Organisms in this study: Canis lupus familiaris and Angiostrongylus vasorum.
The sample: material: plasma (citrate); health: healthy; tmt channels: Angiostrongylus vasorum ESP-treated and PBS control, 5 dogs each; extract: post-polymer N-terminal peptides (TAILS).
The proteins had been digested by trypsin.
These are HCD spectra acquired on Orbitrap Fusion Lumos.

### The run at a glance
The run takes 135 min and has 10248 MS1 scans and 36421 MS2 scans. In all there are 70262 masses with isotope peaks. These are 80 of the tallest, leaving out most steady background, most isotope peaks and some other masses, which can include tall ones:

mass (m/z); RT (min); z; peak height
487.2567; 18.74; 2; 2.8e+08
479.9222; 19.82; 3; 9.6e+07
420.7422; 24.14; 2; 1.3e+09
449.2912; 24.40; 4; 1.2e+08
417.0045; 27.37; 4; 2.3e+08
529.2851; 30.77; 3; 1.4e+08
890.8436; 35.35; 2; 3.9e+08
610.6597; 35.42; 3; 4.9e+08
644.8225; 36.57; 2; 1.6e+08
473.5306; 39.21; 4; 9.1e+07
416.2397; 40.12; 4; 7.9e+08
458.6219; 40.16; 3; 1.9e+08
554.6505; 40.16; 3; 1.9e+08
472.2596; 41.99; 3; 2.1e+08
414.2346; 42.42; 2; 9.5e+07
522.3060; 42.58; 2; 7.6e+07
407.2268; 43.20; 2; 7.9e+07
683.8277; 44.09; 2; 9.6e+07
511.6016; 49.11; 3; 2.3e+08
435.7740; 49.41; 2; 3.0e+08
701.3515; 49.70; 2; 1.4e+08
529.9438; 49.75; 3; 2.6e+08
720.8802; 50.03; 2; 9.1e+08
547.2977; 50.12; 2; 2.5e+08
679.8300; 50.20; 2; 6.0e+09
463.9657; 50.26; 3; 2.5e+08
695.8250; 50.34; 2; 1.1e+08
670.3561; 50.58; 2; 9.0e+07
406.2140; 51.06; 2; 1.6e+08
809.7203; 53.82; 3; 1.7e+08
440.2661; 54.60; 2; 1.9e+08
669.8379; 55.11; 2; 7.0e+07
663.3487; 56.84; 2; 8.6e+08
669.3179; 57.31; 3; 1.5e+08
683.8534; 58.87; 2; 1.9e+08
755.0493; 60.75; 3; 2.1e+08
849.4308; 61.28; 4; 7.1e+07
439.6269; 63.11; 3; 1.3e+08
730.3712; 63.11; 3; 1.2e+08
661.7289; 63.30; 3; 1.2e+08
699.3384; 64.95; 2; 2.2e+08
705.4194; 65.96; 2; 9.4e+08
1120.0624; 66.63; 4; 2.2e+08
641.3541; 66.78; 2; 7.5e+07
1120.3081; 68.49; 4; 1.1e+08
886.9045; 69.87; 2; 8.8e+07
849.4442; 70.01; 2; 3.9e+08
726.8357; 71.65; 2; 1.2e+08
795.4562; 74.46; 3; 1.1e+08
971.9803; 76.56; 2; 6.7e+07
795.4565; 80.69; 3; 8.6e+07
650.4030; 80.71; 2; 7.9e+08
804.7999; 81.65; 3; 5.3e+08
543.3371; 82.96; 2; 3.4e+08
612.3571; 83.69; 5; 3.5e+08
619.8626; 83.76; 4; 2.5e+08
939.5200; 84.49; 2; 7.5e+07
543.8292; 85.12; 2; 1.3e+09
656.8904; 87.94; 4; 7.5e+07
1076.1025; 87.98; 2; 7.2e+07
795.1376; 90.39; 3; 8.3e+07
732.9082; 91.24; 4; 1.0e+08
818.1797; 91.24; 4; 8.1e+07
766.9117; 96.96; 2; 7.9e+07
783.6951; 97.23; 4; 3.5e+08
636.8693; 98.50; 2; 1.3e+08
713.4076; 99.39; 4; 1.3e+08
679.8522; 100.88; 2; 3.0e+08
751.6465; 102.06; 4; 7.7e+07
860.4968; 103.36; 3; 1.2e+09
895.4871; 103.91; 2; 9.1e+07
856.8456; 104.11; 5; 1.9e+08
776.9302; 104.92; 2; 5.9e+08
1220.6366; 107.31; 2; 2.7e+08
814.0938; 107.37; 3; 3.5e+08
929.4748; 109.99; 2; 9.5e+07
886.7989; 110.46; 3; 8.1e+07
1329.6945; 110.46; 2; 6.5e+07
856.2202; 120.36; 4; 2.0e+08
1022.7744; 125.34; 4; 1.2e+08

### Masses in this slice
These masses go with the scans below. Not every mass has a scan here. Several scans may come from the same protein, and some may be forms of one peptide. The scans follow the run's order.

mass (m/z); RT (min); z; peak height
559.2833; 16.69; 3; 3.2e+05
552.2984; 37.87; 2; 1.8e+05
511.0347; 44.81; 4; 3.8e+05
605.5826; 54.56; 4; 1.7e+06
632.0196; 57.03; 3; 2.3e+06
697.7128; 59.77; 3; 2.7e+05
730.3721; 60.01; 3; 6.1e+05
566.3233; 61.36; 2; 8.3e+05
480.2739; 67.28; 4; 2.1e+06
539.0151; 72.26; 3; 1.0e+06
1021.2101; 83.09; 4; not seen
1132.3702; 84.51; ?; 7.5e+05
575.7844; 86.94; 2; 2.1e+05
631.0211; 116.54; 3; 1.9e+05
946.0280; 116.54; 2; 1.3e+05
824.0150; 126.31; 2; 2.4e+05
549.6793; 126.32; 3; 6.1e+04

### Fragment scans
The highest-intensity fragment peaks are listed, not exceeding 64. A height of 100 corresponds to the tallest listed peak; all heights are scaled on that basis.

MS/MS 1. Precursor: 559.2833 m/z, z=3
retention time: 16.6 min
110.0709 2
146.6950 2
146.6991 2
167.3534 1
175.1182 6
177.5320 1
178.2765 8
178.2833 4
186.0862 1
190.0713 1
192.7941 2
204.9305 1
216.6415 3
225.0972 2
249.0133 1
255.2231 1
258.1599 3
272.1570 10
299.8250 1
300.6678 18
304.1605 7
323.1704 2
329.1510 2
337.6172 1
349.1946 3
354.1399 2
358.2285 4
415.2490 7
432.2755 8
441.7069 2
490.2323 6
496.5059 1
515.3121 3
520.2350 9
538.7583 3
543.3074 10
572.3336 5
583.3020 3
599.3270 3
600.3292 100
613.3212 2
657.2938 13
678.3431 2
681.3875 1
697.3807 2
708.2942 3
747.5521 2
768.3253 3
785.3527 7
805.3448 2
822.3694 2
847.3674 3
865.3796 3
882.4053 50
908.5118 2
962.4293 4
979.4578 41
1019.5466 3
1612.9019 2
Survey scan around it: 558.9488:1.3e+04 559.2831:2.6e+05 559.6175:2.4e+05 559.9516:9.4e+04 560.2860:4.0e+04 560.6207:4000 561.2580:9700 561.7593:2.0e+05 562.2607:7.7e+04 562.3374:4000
Fragment assignments:
600.33  b4
882.41  y7
979.46  y8
657.29  y5
543.31  b3
520.24  y4
415.25  b2
304.16  y2
785.35  y6
490.23  y8^2
175.12  y1
572.33  a4
962.43  y8-NH3
358.23  b1
1019.55  b8
515.31  a3
538.76  y9^2
768.33  y6-NH3
583.30  b4-NH3
865.38  y7-NH3
708.29  int. PQHSEE
441.71  y7^2
323.17  int. PPQ
697.38  b5
354.14  int. HSE
329.15  y5^2
225.10  int. HS
110.07  H immonium
613.32  b10-H2O^2
186.09  int. GQ
Leading candidate: (tmt)-QGQGPPPQHSEER [99%]

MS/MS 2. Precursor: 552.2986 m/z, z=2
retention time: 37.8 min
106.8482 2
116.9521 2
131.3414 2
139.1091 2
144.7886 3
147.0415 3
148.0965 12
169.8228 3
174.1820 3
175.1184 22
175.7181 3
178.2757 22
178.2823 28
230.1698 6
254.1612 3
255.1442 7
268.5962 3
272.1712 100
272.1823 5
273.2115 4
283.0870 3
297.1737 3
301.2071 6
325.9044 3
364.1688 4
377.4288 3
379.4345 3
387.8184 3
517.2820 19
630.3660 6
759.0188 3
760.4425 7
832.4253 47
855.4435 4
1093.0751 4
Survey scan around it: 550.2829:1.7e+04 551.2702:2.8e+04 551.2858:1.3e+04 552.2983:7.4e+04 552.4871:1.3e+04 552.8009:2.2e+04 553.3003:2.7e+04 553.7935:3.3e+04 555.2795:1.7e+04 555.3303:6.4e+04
Fragment assignments:
272.17  y2
832.43  b6
175.12  y1
517.28  b3
255.14  y2-NH3
630.37  b4
230.17  cleaved tag
301.21  b1
273.21  a1
254.16  y2-H2O
Leading candidate: (tmt)-ATDLSDPR [98%]

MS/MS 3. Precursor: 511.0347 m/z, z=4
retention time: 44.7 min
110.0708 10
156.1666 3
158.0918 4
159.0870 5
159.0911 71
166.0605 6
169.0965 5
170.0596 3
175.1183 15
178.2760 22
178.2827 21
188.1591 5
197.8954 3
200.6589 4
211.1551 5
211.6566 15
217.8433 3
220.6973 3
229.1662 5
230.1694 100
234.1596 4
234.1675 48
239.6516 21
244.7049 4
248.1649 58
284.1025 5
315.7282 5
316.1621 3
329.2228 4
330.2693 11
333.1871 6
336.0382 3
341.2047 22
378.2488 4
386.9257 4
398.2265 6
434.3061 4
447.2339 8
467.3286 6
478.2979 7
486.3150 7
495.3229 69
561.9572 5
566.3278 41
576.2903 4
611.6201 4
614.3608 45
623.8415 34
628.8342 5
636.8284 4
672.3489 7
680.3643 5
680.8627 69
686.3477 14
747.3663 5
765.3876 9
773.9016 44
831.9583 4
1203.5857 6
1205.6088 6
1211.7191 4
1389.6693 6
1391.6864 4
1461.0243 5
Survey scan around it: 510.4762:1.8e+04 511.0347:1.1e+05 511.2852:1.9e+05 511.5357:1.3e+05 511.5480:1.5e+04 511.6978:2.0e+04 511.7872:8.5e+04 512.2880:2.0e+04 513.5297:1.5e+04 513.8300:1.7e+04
Fragment assignments:
230.17  cleaved tag
159.09  W immonium
680.86  y10^2
495.32  b2
248.16  b2^2
614.36  y6
773.90  y11^2
566.33  y8^2
623.84  y9^2
341.20  b3^2
239.65  b2-NH3^2
175.12  y1
330.27  a1
110.07  H immonium
765.39  y11-NH3^2
478.30  b2-NH3
486.32  y7^2
672.35  y10-NH3^2
333.19  y3
467.33  a2
398.23  b4^2
561.96  y12^3
747.37  int. NDC(cam)K(tmt)
169.10  int. PA
158.09  y1-NH3
316.16  y3-NH3
Leading candidate: K(tmt)HWNDC(cam)K(tmt)PALSAR [99%]

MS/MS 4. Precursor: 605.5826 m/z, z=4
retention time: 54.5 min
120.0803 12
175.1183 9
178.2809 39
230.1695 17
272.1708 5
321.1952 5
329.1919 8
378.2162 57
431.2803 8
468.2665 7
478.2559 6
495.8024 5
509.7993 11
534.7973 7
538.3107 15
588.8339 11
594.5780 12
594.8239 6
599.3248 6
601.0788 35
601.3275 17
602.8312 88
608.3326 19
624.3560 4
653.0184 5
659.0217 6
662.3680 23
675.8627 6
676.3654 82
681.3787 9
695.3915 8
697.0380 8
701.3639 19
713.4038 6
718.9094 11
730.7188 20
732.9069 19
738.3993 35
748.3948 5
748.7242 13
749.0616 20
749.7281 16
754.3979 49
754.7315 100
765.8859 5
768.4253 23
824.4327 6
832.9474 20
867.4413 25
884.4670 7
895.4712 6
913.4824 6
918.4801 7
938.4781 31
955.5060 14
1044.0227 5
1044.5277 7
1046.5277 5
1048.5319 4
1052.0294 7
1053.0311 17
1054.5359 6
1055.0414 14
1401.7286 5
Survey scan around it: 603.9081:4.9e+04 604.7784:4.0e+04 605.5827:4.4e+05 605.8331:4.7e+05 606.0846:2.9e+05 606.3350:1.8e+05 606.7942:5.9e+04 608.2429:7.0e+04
Fragment assignments:
602.83  b7^2
676.37  b8^2
378.22  y8^2
601.08  prec-H2O^4
738.40  y8-NH3
938.48  y10-NH3
867.44  y9-NH3
768.43  b10^2
832.95  b11^2
701.36  y14^2
732.91  b9^2
608.33  y12^2
230.17  cleaved tag
601.33  prec-NH3^4
538.31  b6^2
955.51  y10
120.08  F immonium
509.80  b5^2
175.12  y1
681.38  y7-NH3
697.04  y18^3
329.19  y3
534.80  y11^2
468.27  y4-NH3
918.48  b14^2
884.47  y9
824.43  b11-NH3^2
599.32  y12-H2O^2
659.02  y17^3
478.26  y10^2
765.89  y15^2
321.20  y6^2
272.17  y2
1401.73  y14
624.36  y6-NH3
Leading candidate: (tmt)-TNSK(tmt)EGEFIAEGGGVRGPR [99%]

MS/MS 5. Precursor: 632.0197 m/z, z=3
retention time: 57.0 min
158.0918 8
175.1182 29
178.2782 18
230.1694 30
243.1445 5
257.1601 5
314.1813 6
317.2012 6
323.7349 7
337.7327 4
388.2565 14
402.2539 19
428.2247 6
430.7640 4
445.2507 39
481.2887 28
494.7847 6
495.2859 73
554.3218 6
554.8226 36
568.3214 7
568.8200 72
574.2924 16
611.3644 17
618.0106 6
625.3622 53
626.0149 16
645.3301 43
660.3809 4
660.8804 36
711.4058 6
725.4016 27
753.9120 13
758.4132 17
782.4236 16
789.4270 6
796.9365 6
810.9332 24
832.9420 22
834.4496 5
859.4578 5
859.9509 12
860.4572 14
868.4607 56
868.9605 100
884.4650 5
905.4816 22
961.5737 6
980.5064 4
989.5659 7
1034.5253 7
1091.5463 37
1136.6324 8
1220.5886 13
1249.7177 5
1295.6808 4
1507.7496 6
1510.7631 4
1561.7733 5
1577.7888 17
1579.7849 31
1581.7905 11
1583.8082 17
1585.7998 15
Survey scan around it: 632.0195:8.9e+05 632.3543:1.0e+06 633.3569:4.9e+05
Fragment assignments:
495.29  b5^2
568.82  b6^2
625.36  b7^2
645.33  y7
445.25  y5
1091.55  y11
660.88  b8^2
230.17  cleaved tag
175.12  y1
725.40  b9^2
810.93  b12^2
905.48  y9
402.25  b3^2
758.41  y8
574.29  y6
782.42  b11^2
626.01  prec-H2O^3
753.91  b10^2
1220.59  y12
158.09  y1-NH3
1136.63  b6
989.57  b5
1034.53  y10
428.22  y5-NH3
789.43  y13^2
961.57  a5
314.18  y3-NH3
317.20  b1
257.16  y2-NH3
1249.72  b7
430.76  b4^2
337.73  b2^2
Leading candidate: (tmt)-SK(tmt)EGEFIAEGGGVR [99%]

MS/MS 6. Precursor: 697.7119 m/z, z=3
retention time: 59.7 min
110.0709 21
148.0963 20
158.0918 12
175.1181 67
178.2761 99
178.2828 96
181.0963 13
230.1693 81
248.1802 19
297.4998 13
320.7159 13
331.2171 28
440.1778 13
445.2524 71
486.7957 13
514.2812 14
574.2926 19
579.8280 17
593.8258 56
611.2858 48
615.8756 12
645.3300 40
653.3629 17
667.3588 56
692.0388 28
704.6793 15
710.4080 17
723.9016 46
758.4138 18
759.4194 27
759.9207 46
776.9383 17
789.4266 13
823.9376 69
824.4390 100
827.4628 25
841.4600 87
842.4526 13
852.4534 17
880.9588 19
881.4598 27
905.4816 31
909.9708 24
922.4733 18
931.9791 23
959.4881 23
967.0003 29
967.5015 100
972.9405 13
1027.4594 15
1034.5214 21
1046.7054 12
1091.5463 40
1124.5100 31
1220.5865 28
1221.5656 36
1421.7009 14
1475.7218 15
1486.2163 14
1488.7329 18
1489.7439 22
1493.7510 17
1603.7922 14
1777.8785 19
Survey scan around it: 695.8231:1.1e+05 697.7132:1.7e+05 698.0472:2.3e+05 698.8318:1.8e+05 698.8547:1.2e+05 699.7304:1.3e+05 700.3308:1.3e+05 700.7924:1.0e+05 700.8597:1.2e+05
Compared with scan 5, the neutral mass is about 197.08 Da heavier. The peaks in common include that scan's y6, y7, y8, y9, y10, y11, y12 and y13^2. Shifted by that mass, divided by the ion's charge: that scan's b1 to 514.28 (b3 here), b5^2 to 593.83 (b7^2 here), b6^2 to 667.36 (b8^2 here), b7^2 to 723.90 (b9^2 here), b8^2 to 759.42 (b10^2 here).
Fragment assignments:
824.44  b11^2 M+1
230.17  cleaved tag
823.94  b11^2
175.12  y1
667.36  b8^2
593.83  b7^2
759.92  b10^2 M+1
723.90  b9^2
1091.55  y11
645.33  y7
905.48  y9
1220.59  y12
692.04  prec-NH3^3
331.22  b1
759.42  b10^2
881.46  b13^2 M+1
1034.52  y10
574.29  y6
880.96  b13^2
758.41  y8
852.45  b12^2
514.28  b3
789.43  y13^2
158.09  y1-NH3
Leading candidate: (tmt)-TNS(-h2o)K(tmt)EGEFIAEGGGVR [90%]

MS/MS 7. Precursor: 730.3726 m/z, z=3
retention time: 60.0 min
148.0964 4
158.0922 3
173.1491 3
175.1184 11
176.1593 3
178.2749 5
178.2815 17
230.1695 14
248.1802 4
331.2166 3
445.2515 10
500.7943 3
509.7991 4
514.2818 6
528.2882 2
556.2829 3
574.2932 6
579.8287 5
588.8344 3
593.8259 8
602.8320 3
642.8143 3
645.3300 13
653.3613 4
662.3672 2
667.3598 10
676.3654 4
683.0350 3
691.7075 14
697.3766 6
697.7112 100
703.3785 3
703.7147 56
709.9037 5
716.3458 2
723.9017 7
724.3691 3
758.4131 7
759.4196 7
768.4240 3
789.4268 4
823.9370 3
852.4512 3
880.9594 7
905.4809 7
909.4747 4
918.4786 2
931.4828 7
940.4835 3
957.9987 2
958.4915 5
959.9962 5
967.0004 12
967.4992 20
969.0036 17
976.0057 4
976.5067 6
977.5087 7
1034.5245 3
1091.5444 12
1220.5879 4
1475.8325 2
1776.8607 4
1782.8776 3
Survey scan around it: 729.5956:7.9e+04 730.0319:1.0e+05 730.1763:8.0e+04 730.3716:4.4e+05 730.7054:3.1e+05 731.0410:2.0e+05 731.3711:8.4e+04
Against scan 6, this peptide measures about 97.98 Da heavier. The peaks in common include scan 6's y6, y7, y8, y9, y10, y11, y12 and y13^2. Shifted by that mass, divided by the ion's charge: that scan's b7^2 to 642.81, b8^2 to 716.35.
Fragment assignments:
697.71  prec-H3PO4^3
230.17  cleaved tag
645.33  y7
1091.54  y11
175.12  y1
667.36  b8-H3PO4^2
445.25  y5
593.83  b7-H3PO4^2
759.42  b10-H3PO4^2
723.90  b9-H3PO4^2
880.96  b13-H3PO4^2
905.48  y9
758.41  y8
514.28  b3-H3PO4
574.29  y6
1220.59  y12
909.47  b14-H3PO4^2
789.43  y13^2
331.22  b1
642.81  b7^2
500.79  b5-H3PO4^2
852.45  b12-H3PO4^2
724.37  prec-H2O^3
1034.52  y10
823.94  b11-H3PO4^2
158.09  y1-NH3
556.28  y6-H2O
716.35  b8^2
Leading candidate: (tmt)-TNS(ph)K(tmt)EGEFIAEGGGVR [98%]

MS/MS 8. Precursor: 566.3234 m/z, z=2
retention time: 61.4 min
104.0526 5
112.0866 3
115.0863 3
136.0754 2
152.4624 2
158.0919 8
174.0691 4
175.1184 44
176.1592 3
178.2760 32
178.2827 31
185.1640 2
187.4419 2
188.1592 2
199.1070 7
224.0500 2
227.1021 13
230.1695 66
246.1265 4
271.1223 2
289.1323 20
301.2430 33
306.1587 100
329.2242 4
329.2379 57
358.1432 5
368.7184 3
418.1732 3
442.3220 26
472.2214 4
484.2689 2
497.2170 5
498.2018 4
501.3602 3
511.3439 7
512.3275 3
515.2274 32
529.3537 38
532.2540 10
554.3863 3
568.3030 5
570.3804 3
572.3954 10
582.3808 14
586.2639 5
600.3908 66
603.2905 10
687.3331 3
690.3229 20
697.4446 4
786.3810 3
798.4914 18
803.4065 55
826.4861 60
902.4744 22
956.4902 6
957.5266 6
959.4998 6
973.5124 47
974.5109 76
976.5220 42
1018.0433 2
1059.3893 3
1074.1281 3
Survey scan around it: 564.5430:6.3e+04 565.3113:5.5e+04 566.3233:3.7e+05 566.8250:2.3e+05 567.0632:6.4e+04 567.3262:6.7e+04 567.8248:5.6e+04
Fragment assignments:
306.16  y2
230.17  cleaved tag
600.39  b4
826.49  b6
329.24  b1
803.41  y7
175.12  y1
529.35  b3
301.24  a1
515.23  y4-NH3
442.32  b2
690.32  y6
289.13  y2-NH3
798.49  a6
582.38  b4-H2O
227.10  int. PE
532.25  y4
603.29  y5
572.40  a4
158.09  y1-NH3
199.11  int. PE-CO
511.34  b3-H2O
957.53  b7
358.14  int. PEM
586.26  y5-NH3
104.05  M immonium
697.44  b5
112.09  R-NH3 immonium
501.36  a3
786.38  y7-NH3
418.17  y3-NH3
Leading candidate: (tmt)-VISAPEMR [99%]

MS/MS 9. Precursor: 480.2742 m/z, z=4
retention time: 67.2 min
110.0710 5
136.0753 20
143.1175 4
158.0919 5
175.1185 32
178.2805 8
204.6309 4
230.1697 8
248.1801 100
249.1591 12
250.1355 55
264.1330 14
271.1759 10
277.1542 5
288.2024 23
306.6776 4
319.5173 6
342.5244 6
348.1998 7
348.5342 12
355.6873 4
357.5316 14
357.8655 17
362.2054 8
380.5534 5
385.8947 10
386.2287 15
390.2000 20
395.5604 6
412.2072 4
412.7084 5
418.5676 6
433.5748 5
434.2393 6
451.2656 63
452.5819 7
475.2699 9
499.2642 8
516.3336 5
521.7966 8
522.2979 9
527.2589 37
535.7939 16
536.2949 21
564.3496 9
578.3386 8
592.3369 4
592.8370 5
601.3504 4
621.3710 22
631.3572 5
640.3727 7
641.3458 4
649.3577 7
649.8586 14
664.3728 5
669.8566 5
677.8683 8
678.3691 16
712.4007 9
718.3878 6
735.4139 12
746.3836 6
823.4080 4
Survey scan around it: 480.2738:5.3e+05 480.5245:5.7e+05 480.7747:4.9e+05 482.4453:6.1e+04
Fragment assignments: no assignments
Leading candidate: no peptide assigned

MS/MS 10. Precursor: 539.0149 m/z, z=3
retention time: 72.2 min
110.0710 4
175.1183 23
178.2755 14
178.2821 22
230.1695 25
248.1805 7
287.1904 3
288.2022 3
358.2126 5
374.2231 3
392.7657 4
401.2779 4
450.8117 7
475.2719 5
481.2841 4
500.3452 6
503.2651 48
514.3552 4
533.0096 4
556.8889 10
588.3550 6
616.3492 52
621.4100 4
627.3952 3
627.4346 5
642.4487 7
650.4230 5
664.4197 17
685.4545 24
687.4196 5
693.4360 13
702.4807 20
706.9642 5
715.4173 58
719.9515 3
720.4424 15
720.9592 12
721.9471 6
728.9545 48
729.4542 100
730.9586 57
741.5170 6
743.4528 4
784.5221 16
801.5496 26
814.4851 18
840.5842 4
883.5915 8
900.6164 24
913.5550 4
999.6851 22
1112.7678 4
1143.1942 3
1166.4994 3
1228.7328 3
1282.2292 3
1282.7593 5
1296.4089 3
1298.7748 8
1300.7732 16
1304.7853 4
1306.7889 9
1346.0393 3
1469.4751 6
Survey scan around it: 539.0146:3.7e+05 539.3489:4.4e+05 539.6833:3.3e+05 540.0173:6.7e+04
Fragment assignments:
715.42  b5
616.35  b4
503.27  b3
801.55  y5
230.17  cleaved tag
685.45  y4-NH3
900.62  y6
175.12  y1
999.69  y7
702.48  y4
814.49  b6
664.42  b9^2
784.52  y5-NH3
720.96  b10^2
556.89  y8^2
883.59  y6-NH3
450.81  y6^2
500.35  y7^2
588.36  a4
475.27  a3
687.42  a5
627.43  int. VGK(tmt)L
621.41  y9^2
514.36  int. VGK(tmt)
533.01  prec-H2O^3
392.77  y5-NH3^2
1112.77  y8
401.28  y5^2
913.56  b7
287.19  b1
288.20  y2
374.22  b2
Leading candidate: (tmt)-GSEIVVVGK(tmt)LR [99%]

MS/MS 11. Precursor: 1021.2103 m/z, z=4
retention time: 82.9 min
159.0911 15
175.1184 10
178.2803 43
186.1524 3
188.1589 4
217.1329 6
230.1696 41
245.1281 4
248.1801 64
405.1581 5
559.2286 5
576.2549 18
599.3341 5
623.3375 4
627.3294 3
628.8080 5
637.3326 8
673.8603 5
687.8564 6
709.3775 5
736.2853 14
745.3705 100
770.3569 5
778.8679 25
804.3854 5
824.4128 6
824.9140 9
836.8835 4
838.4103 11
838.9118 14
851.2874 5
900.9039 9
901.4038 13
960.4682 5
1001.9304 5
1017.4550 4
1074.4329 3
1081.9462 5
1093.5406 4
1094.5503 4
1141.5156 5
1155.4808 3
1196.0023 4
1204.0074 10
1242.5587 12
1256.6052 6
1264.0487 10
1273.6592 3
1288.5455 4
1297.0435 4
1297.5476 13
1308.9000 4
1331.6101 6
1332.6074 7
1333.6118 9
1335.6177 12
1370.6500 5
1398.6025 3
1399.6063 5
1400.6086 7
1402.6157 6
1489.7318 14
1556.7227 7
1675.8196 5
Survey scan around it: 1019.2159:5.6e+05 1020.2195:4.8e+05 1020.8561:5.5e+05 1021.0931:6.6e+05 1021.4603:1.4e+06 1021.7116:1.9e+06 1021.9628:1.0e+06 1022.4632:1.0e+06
Fragment assignments:
745.37  b9^2
230.17  cleaved tag
778.87  y10^2
576.25  y5
159.09  W immonium
1489.73  b9
736.29  y6
838.91  b10^2 M+1
901.40  y12^2 M+1
838.41  b10^2
1204.01  y17^2
175.12  y1
900.90  y12^2
637.33  b7^2
1556.72  y10
217.13  int. PF-CO
687.86  b8^2
1256.61  y8
1370.65  y9
628.81  y8^2
1141.52  b15^2
1001.93  y14^2
1081.95  y15^2
405.16  int. PFC(cam)
770.36  y10-NH3^2
599.33  a4
960.47  b12^2
1675.82  b10
559.23  y5-NH3
1094.55  y7 M+1
1093.54  y7
245.13  int. PF
1297.04  y18^2
1273.66  b7
1155.48  y16^2
627.33  b4
Leading candidate: (tmt)-Q(-nh3)QSAC(cam)K(tmt)ETDWPFC(cam)SDEDWNYK(tmt)C(cam)PSGC(cam)R [35%] or (tmt)-QQ(-nh3)SAC(cam)K(tmt)ETDWPFC(cam)SDEDWNYK(tmt)C(cam)PSGC(cam)R [35%]
Localization is not certain.

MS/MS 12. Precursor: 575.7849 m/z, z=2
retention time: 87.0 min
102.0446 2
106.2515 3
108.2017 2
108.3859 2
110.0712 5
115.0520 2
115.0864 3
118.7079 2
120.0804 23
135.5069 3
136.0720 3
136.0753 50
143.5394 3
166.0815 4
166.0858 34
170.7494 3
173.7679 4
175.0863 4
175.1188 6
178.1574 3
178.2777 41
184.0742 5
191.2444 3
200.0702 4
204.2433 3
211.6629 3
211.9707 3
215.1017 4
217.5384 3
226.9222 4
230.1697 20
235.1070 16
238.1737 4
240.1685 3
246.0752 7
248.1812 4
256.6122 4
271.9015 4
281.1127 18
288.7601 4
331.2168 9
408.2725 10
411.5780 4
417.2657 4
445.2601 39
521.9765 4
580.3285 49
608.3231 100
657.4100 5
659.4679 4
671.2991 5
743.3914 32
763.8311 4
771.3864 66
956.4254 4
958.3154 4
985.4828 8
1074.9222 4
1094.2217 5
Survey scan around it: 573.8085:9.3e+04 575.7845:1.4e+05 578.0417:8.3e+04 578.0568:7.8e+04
Fragment assignments:
608.32  b3
771.39  b4
136.08  Y immonium
580.33  a3
445.26  b2
166.09  y1
743.39  a4
120.08  F immonium
230.17  cleaved tag
281.11  y2
331.22  b1
985.48  b6
417.27  a2
215.10  int. VD
Leading candidate: (tmt)-TNYYVDF [95%]

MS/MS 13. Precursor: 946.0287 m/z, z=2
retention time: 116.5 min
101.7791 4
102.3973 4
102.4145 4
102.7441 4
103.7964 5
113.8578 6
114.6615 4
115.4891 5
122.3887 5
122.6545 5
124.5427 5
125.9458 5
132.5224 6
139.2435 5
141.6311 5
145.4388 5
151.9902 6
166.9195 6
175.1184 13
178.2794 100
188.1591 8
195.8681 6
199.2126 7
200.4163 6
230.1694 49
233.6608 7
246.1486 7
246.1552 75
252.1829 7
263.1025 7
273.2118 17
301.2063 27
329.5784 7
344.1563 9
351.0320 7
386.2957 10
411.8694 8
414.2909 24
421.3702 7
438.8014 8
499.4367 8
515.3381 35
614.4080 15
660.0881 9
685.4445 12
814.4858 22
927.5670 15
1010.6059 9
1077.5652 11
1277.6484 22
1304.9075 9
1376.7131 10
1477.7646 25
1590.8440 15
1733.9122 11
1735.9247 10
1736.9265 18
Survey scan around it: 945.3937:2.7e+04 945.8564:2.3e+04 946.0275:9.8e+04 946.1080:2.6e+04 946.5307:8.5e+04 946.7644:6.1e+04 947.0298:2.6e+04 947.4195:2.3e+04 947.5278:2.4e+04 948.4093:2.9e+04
Fragment assignments:
246.16  y2
230.17  cleaved tag
515.34  b3
301.21  b1
1477.76  y13
414.29  b2
814.49  b6
1277.65  y11
273.21  a1
927.57  b7
1590.84  y14
614.41  b4
175.12  y1
685.44  b5
1077.57  y9
1376.71  y12
386.30  a2
344.16  y3-NH3
1010.61  b8-H2O
263.10  int. FD
Leading candidate: (tmt)-ALTVAELTQQVFDAR [99%]

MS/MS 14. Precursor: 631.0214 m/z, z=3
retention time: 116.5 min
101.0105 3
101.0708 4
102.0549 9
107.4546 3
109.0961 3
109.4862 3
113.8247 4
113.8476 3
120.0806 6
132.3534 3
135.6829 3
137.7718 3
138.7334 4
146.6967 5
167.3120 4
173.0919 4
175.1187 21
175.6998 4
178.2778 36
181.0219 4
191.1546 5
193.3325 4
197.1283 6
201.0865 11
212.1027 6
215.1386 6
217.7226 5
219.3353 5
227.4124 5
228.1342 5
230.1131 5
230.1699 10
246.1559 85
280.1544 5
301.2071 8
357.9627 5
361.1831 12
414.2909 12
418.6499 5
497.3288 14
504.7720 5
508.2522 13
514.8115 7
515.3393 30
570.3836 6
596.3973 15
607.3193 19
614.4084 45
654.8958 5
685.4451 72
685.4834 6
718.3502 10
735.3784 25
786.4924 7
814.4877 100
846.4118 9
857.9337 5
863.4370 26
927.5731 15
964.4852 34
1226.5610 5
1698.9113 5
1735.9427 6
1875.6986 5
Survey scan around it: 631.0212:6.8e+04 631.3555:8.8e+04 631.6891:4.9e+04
Same neutral mass as scan 13, at another charge and at about the same time. Recurring here: that scan's b2, b3, b4, b5, b6, b7, y1 and y2.
Fragment assignments:
814.49  b6
246.16  y2
685.45  b5
614.41  b4
964.49  y8
515.34  b3
863.44  y7
735.38  y6
175.12  y1
607.32  y5
596.40  b4-H2O
927.57  b7
497.33  b3-H2O
508.25  y4
414.29  b2
361.18  y3
201.09  int. AE
230.17  cleaved tag
718.35  y6-NH3
102.05  E immonium
846.41  y7-NH3
301.21  b1
786.49  a6
120.08  F immonium
197.13  int. LT-H2O
212.10  int. TQ-H2O
215.14  int. LT
230.11  int. TQ
228.13  int. QV
173.09  int. AE-CO
101.07  Q immonium
Leading candidate: (tmt)-ALTVAELTQQVFDAR [99%]

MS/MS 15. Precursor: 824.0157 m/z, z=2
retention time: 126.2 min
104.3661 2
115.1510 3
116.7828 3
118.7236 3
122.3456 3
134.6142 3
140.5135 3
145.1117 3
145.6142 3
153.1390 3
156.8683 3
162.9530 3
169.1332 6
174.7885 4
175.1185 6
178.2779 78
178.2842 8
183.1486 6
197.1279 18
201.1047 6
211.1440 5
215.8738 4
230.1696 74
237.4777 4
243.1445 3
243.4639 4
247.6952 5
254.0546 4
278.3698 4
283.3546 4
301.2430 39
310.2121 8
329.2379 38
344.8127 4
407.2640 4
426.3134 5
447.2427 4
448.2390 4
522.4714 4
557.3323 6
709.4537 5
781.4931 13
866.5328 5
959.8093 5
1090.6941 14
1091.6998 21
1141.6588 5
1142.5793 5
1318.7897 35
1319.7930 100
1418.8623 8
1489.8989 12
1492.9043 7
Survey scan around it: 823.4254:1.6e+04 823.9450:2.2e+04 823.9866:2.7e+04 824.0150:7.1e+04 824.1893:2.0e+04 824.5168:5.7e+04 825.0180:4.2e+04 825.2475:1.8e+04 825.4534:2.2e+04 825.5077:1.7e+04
Fragment assignments:
230.17  cleaved tag
301.24  a1
329.24  b1
1318.79  y12
1090.69  y10
781.49  y7
310.21  int. PVL
175.12  y1
557.33  b3
866.53  b6
407.26  int. PVLP
Leading candidate: (tmt)-VPMPVLPLPVLSR [45%]

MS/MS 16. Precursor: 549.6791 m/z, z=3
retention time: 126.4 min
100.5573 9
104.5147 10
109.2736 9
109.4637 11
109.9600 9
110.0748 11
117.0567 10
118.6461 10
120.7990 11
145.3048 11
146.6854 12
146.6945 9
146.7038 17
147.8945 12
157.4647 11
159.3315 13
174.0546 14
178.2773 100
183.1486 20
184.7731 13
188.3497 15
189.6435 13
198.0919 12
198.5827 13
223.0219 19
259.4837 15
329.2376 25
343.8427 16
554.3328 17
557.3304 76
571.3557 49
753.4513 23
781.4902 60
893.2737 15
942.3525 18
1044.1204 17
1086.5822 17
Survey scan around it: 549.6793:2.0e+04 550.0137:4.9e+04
Fragment assignments:
557.33  b3
781.49  y7
571.36  y5
329.24  b1
753.45  b5
554.33  y5-NH3
Leading candidate: (tmt)-VPMPVLPLPVLSR [90%]

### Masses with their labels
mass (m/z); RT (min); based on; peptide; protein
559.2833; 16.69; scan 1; (tmt)-QGQGPPPQHSEER; FETUB
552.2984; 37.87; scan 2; (tmt)-ATDLSDPR; FETUB
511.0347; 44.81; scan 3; K(tmt)HWNDC(cam)K(tmt)PALSAR; FETUB
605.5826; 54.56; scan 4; (tmt)-TNSK(tmt)EGEFIAEGGGVRGPR; FGA
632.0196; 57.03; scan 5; (tmt)-SK(tmt)EGEFIAEGGGVR; FGA
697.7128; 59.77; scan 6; (tmt)-TNS(-h2o)K(tmt)EGEFIAEGGGVR; FGA
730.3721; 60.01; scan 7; (tmt)-TNS(ph)K(tmt)EGEFIAEGGGVR; FGA
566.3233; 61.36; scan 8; (tmt)-VISAPEMR; IGFBP5
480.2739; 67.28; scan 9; not assigned; -
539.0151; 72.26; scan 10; (tmt)-GSEIVVVGK(tmt)LR; ITIH4
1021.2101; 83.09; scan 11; (tmt)-Q(-nh3)QSAC(cam)K(tmt)ETDWPFC(cam)SDEDWNYK(tmt)C(cam)PSGC(cam)R (only a guess); FGA, if the peptide is right
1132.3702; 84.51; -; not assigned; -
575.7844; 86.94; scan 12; (tmt)-TNYYVDF; FETUB
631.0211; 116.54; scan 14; (tmt)-ALTVAELTQQVFDAR; TUBB1
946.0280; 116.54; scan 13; (tmt)-ALTVAELTQQVFDAR; TUBB1
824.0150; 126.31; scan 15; (tmt)-VPMPVLPLPVLSR (only a guess); FETUB, if the peptide is right
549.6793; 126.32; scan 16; (tmt)-VPMPVLPLPVLSR; FETUB

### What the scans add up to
- Scans 1, 2, 3, 12 and 16: 5 peptides of Histidine-rich glycoprotein (FETUB, A0A8C0NY37, Canis lupus). These scans cover residues 21-33, 158-165, 254-266, 362-368 and 574-586 of its 670 residues. Scan 15 may belong here too.
- Scans 4, 5, 6 and 7: 3 peptides of Fibrinogen alpha chain (FGA, A0A8I3NBI4, Canis lupus). These scans cover residues 20-38 of its 907 residues. Scan 11 may belong here too.